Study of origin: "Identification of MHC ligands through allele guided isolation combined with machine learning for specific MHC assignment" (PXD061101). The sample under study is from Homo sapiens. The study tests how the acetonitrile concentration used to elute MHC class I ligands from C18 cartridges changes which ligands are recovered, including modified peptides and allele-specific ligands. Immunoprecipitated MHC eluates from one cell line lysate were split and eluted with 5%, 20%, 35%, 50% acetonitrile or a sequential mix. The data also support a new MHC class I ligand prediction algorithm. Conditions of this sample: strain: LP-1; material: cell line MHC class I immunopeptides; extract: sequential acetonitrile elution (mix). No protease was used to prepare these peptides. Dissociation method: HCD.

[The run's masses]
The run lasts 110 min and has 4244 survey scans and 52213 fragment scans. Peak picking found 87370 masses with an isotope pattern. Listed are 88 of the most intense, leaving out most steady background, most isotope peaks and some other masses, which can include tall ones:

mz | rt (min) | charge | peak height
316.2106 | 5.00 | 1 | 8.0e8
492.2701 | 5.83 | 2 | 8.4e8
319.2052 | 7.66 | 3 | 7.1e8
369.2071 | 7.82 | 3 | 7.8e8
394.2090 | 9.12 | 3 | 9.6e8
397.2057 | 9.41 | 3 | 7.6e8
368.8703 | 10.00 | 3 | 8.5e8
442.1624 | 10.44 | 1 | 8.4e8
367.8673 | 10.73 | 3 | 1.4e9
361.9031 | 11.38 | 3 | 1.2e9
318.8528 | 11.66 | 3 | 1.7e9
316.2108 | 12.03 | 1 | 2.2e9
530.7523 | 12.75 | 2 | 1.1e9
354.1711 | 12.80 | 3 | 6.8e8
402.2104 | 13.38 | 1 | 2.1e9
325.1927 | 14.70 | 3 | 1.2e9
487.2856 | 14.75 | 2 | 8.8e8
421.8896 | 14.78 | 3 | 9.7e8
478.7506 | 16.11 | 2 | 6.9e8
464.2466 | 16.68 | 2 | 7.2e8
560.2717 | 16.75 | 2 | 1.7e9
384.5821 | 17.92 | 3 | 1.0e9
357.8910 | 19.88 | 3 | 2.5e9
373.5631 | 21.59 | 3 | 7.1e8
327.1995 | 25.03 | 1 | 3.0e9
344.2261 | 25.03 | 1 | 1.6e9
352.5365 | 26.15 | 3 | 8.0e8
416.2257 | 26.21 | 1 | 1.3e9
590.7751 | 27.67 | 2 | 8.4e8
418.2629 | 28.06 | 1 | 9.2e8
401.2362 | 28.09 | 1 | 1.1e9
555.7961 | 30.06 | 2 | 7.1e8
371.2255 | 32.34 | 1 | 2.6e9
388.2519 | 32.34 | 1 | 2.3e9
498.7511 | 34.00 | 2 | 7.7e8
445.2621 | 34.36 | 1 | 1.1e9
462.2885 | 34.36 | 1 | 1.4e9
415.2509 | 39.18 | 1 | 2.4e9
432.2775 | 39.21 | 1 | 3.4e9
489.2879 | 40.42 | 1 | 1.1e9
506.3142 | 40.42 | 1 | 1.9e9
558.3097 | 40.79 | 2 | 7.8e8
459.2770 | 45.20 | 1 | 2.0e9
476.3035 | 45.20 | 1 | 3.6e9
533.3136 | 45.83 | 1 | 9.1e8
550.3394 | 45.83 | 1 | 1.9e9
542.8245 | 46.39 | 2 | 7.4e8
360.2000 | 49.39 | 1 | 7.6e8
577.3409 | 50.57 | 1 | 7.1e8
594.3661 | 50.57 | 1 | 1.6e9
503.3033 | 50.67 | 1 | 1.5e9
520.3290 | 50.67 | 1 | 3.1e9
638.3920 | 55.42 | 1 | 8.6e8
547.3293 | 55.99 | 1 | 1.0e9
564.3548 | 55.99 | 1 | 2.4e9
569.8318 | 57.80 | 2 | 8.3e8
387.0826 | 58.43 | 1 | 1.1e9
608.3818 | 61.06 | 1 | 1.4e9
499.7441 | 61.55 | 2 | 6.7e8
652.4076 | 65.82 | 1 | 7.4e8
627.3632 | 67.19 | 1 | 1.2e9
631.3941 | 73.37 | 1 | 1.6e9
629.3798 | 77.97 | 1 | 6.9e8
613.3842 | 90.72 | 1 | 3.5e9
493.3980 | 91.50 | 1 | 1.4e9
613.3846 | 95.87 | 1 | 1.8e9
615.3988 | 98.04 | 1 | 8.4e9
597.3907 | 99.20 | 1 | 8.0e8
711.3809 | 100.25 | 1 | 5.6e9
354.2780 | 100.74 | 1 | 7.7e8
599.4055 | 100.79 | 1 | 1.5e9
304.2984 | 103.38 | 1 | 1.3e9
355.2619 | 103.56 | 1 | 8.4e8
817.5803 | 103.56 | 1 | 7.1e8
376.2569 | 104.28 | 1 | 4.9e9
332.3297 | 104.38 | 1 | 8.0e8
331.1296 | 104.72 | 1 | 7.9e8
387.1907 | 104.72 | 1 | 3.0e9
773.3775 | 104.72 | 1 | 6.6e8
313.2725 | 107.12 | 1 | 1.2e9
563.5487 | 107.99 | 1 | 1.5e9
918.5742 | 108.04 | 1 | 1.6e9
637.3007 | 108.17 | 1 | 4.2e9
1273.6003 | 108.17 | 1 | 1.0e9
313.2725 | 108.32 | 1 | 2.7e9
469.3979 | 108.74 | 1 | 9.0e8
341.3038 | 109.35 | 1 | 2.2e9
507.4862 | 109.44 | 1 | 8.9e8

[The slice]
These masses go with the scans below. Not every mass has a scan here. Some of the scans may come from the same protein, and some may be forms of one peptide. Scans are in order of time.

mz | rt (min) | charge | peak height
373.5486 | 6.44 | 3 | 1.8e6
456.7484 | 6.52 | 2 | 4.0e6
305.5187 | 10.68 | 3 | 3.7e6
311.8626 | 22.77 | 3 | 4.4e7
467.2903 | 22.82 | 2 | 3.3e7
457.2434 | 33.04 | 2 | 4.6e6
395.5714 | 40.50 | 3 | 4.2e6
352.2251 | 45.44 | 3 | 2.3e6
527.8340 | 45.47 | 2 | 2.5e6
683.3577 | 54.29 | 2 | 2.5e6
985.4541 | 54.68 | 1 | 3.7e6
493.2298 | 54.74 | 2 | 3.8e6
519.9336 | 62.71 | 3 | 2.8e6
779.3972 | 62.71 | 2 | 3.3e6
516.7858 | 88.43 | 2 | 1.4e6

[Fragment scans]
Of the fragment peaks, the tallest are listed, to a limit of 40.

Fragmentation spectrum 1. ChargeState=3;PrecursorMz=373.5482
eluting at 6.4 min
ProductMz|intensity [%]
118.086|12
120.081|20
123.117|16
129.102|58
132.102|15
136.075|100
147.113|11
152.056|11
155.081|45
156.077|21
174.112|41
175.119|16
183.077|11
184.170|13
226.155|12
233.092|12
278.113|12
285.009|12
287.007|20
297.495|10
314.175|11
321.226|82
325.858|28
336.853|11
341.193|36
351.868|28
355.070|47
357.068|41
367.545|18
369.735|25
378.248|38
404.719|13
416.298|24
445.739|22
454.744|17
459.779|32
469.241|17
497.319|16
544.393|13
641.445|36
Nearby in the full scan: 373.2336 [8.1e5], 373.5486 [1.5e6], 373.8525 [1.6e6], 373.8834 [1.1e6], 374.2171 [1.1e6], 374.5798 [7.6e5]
Assignments: y1 +R = 175.12; y3 +IK = 416.30; y4 +K = 544.39; y5 +P = 641.45; y5(2+) = 321.23; y6(2+) +N = 378.25; y7(2+) +Y = 459.78; y6-NH3(2+) = 369.74; b2-H2O = 183.08; precursor-H2O(3+) = 367.55; imm Y = 136.08
Top candidate: EAYNPKIKR
ID confidence: almost certain, 99%
Source protein: Dual specificity protein kinase CLK1 (CLK1, P49759)

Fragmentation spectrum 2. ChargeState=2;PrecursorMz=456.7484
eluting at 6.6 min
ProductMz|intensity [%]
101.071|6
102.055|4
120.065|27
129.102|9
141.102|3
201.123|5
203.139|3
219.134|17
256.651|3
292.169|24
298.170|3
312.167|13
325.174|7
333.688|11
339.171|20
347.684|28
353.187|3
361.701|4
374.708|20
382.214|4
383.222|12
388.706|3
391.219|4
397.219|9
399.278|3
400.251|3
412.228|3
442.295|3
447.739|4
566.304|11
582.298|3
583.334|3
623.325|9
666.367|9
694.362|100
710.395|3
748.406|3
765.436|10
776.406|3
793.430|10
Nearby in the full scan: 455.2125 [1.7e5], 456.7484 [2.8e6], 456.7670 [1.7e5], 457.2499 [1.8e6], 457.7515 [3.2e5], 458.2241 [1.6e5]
Assignments: y1 +T = 120.07; y2 +V = 219.13; b4 = 412.23; b6 +PG = 566.30; b7 +Q = 694.36; b7(2+) = 347.68; b8 +V = 793.43; b8(2+) = 397.22; y1-H2O = 102.06; y2-H2O = 201.12; b7-NH3(2+) = 339.17; b8-NH3 = 776.41; b8-NH3(2+) = 388.71; a2 = 141.10; a7 = 666.37; a8 = 765.44; precursor-H2O(2+) = 447.74; internal-PRSPGQ = 623.33; imm Q = 101.07
Top candidate: APRSPGQVT
ID confidence: highly likely, 95%
Source protein: Uncharacterized protein LINC03040 (LINC03040, Q8N319)

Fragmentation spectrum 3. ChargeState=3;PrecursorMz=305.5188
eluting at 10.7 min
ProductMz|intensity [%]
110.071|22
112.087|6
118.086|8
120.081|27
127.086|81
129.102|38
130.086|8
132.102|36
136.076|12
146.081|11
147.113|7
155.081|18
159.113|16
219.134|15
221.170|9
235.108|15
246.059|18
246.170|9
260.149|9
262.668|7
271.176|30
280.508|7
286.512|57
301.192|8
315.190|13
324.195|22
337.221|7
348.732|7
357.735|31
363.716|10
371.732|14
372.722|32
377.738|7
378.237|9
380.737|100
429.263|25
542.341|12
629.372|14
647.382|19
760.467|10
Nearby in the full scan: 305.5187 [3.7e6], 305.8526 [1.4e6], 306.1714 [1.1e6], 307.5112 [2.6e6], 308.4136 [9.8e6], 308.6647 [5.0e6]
Assignments: y1 +L = 132.10; y2 +S = 219.13; y6(2+) = 337.22; y7 +S = 760.47; y7(2+) = 380.74; y8(2+) +P = 429.26; y8(3+) = 286.51; b2 +GP = 155.08; y7-H2O(2+) = 371.73; a2 = 127.09; imm R-NH3 = 112.09
Top candidate: GPSVRKASL
ID confidence: almost certain, 99%
Source protein: Serine/threonine-protein kinase Nek4 (NEK4, P51957)

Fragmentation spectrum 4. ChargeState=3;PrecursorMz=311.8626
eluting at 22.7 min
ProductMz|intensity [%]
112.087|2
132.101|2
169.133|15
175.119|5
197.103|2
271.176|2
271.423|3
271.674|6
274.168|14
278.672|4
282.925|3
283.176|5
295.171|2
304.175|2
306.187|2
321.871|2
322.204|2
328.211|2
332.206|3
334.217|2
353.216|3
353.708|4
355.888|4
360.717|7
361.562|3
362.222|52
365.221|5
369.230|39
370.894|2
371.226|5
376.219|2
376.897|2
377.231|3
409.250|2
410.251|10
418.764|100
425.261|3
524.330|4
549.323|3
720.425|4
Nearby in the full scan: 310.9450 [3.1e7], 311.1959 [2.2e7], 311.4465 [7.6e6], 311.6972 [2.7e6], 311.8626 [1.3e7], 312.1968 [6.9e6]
Assignments: y1 +L = 132.10; y3 +HR = 425.26; y4 +V = 524.33; y6(2+) +GR = 369.23; y7(2+) +V = 418.76; b4 = 410.25; y2-NH3 = 271.18; y5-NH3(2+) = 332.21; y6-NH3 = 720.43; y6-NH3(2+) = 360.72; a2 = 169.13; precursor-NH3(3+) = 306.19; imm R-NH3 = 112.09
Top candidate: PVGRVHRL
ID confidence: almost certain, 99%
Source protein: Histone H2A type 1-C (H2AC6, Q93077) (or a close relative)

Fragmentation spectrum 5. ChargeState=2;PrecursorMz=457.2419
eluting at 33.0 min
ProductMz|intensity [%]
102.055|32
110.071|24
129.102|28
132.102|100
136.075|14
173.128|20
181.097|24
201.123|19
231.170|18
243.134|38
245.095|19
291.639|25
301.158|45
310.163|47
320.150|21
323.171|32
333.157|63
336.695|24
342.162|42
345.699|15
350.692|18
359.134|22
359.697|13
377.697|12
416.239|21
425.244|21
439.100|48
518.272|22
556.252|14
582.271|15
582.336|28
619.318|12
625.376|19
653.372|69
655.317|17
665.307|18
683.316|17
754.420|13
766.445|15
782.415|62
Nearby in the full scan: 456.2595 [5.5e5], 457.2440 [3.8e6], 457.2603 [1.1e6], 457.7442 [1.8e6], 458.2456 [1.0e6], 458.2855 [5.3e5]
Assignments: y1 +L = 132.10; y2 +V = 231.17; y7 = 766.45; b2 +M(ox)P = 245.10; b5 +TVH = 582.27; b5(2+) = 291.64; b6 +T = 683.32; b6(2+) = 342.16; b2-CH4SO = 181.10; b5-CH4SO = 518.27; b6-CH4SO = 619.32; b6-H2O = 665.31; b6-H2O(2+) = 333.16; precursor-CH4SO(2+) = 425.24; imm H = 110.07
Top candidate: M(ox)PTVHTVL
ID confidence: almost certain, 98%
Source protein: Activity-dependent neuroprotector homeobox protein 2 (ADNP2, Q6IQ32)

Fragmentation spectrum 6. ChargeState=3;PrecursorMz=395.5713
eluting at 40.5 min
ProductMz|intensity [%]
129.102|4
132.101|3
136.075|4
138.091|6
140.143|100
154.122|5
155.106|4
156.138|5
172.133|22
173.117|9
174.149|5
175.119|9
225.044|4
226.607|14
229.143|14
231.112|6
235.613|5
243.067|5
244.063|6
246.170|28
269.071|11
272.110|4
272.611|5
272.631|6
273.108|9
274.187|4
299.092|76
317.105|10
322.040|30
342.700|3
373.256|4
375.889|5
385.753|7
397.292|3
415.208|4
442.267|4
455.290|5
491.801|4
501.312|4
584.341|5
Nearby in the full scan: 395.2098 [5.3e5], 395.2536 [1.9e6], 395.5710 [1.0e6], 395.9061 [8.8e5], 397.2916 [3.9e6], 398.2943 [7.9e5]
Assignments: y1 +R = 175.12; y2 +V = 274.19; y3 +V = 373.26; y4 +Q = 501.31; y6(2+) +LR = 385.75; b3 +(pyro)-QFR = 415.21; b5(2+) +LR = 342.70; y7-NH3(2+) = 455.29; a2 = 231.11
Top candidate: (pyro)-QFRLRQVVR
ID confidence: highly likely, 90%
Source protein: RUN domain-containing protein 1 (RUNDC1, Q96C34)

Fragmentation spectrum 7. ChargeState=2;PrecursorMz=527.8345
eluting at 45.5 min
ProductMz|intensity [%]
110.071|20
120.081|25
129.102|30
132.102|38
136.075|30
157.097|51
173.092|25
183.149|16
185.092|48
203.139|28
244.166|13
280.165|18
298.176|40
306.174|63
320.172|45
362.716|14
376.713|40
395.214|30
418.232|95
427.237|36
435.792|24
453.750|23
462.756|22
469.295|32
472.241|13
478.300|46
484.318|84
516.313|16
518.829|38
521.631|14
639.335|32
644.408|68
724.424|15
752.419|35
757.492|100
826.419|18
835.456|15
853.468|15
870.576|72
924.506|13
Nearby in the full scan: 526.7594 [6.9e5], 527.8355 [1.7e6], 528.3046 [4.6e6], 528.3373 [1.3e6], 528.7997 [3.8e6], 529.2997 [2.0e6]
Assignments: y4 = 516.31; y5 +K = 644.41; y6 +L = 757.49; y7 +L = 870.58; y7(2+) = 435.79; y8(2+) +P = 484.32; b2 +SP = 185.09; b3 +L = 298.18; b8(2+) = 469.30; b3-H2O = 280.17; a2 = 157.10; precursor-H2O(2+) = 518.83
Top candidate: SPLLKRLEV
ID confidence: almost certain, 99%
Source protein: RUN domain-containing protein 1 (RUNDC1, Q96C34)

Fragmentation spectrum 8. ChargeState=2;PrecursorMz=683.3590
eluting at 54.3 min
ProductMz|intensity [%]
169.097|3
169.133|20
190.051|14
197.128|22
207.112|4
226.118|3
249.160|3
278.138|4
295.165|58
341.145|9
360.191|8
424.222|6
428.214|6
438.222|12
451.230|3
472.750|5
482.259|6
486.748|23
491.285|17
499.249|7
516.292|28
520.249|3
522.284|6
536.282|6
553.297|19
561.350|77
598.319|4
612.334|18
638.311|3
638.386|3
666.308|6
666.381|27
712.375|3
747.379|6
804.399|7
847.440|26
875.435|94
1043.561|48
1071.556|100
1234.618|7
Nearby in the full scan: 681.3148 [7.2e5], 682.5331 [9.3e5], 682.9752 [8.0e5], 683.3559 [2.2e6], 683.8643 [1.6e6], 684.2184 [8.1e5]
Assignments: y2 +YL = 295.17; y4 +PV = 491.29; b4 = 520.25; b7 +VGA = 747.38; b8 +G = 804.40; b9 +A = 875.44; b9(2+) = 438.22; b10(2+) +P = 486.75; b11 +V = 1071.56; b11(2+) = 536.28; b12 +Y = 1234.62; a2 = 207.11; a9 = 847.44; a11 = 1043.56; internal-AP = 169.10; internal-PV-CO = 169.13; internal-PV = 197.13; internal-GAP = 226.12; internal-PVY = 360.19
Top candidate: YAERVGAGAPVYL
ID confidence: almost certain, 99%
Source protein: Histone H2A type 1-C (H2AC6, Q93077) (or a close relative)

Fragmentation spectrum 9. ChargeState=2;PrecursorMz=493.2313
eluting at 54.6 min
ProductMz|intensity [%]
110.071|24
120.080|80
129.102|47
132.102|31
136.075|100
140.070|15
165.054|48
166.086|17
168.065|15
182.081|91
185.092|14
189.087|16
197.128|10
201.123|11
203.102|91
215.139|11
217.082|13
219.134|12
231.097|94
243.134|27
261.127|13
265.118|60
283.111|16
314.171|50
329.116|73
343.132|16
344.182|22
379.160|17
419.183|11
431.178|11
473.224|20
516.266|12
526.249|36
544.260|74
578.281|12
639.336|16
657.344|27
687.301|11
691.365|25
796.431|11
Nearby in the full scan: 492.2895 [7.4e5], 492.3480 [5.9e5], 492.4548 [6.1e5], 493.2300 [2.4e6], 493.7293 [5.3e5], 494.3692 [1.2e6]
Assignments: y1 +Y = 182.08; y2 +M(ox) = 329.12; b2 +TE = 231.10; b3 +L = 344.18; b4 +E = 473.22; b5 +A = 544.26; b6 +I = 657.34; y2-CH4SO = 265.12; y5-CH4SO = 578.28; y6-CH4SO = 691.37; b5-H2O = 526.25; b6-H2O = 639.34; a2 = 203.10; a5 = 516.27; internal-EL-CO = 215.14; internal-EL = 243.13; internal-IM(ox) = 261.13; internal-LEA = 314.17; imm Y = 136.08
Top candidate: TELEAIM(ox)Y
ID confidence: almost certain, 99%
Source protein: Peroxisomal multifunctional enzyme type 2 (HSD17B4, P51659)

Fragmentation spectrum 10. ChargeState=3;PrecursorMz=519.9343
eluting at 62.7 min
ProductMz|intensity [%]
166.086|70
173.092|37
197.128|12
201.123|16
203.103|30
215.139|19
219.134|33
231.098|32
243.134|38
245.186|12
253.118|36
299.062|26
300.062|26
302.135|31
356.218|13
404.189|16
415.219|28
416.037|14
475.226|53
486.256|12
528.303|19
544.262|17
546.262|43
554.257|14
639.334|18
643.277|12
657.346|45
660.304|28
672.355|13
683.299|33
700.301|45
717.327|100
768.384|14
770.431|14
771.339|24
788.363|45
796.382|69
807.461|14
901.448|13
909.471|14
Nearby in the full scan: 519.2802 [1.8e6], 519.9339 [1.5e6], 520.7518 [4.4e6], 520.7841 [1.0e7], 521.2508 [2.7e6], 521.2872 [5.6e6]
Assignments: y3 +RDN = 404.19; y4 +A = 475.23; y5 +A = 546.26; y6 +N = 660.30; y7 +G = 717.33; y8 +A = 788.36; y9 +L = 901.45; b2 +TA = 173.09; b3 +E = 302.14; b4 +I = 415.22; b5 +L = 528.30; b6 +E = 657.35; b7 +L = 770.43; y6-NH3 = 643.28; y7-NH3 = 700.30; y8-NH3 = 771.34; b6-H2O = 639.33; internal-EI-CO = 215.14; internal-EI = 243.13; internal-EIL = 356.22
Top candidate: TAEILELAGNAARDN
ID confidence: almost certain, 99%
Source protein: Histone H2A type 1-C (H2AC6, Q93077) (or a close relative)

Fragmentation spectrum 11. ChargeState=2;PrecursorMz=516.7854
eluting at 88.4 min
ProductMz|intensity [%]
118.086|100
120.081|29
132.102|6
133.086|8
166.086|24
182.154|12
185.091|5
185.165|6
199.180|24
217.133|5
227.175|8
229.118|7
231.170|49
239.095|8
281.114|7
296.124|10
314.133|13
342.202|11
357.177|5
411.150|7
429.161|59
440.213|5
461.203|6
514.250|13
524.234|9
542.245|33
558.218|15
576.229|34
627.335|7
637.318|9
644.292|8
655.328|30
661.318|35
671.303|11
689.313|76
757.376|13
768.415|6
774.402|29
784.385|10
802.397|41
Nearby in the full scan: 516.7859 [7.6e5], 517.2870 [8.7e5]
Assignments: y1 +V = 118.09; y2 +L = 231.17; b4 = 461.20; b5 +D = 576.23; b6 +I = 689.31; b7 +L = 802.40; b5-H2O = 558.22; b6-H2O = 671.30; b7-H2O = 784.39; a2 = 217.13; a6 = 661.32; a7 = 774.40; internal-PS = 185.09; internal-IL-CO = 199.18; internal-IL = 227.18; internal-DI = 229.12; internal-PSE-H2O = 296.12; internal-PSE = 314.13; internal-DIL = 342.20; internal-PSED = 429.16; internal-PSEDI = 542.25; internal-PSEDIL = 655.33; imm F = 120.08
Top candidate: FPSEDILLV
ID confidence: almost certain, 99%
Source protein: Pyridine nucleotide-disulfide oxidoreductase domain-containing protein 1 (PYROXD1, Q8WU10)

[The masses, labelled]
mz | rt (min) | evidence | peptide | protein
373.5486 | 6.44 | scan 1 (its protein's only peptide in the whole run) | EAYNPKIKR | CLK1 (rests on one peptide)
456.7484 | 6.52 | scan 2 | APRSPGQVT | LINC03040
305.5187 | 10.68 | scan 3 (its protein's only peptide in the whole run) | GPSVRKASL | NEK4 (rests on one peptide)
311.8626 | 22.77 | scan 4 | PVGRVHRL | H2AC6 (or a close relative)
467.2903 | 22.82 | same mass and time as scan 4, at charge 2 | PVGRVHRL | H2AC6 (or a close relative)
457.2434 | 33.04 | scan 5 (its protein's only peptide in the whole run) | M(ox)PTVHTVL | ADNP2 (rests on one peptide)
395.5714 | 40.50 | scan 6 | (pyro)-QFRLRQVVR | RUNDC1
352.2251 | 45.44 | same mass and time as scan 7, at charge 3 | SPLLKRLEV | RUNDC1
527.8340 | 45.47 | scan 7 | SPLLKRLEV | RUNDC1
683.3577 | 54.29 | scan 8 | YAERVGAGAPVYL | H2AC6 (or a close relative)
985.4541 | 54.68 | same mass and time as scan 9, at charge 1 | TELEAIM(ox)Y | HSD17B4
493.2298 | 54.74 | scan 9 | TELEAIM(ox)Y | HSD17B4
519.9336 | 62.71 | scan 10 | TAEILELAGNAARDN | H2AC6 (or a close relative)
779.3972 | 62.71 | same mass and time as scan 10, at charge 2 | TAEILELAGNAARDN | H2AC6 (or a close relative)
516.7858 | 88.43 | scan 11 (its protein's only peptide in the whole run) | FPSEDILLV | PYROXD1 (rests on one peptide)

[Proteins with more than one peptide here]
- Scans 4, 8 and 10: 3 peptides of Histone H2A type 1-C (H2AC6, Q93077). These scans cover residues 27-34, 40-52 and 60-74 of its 130 residues. Each could also come from a close relative.
- Scans 6 and 7: 2 peptides of RUN domain-containing protein 1 (RUNDC1, Q96C34). These scans cover residues 105-113 and 379-387 of its 613 residues.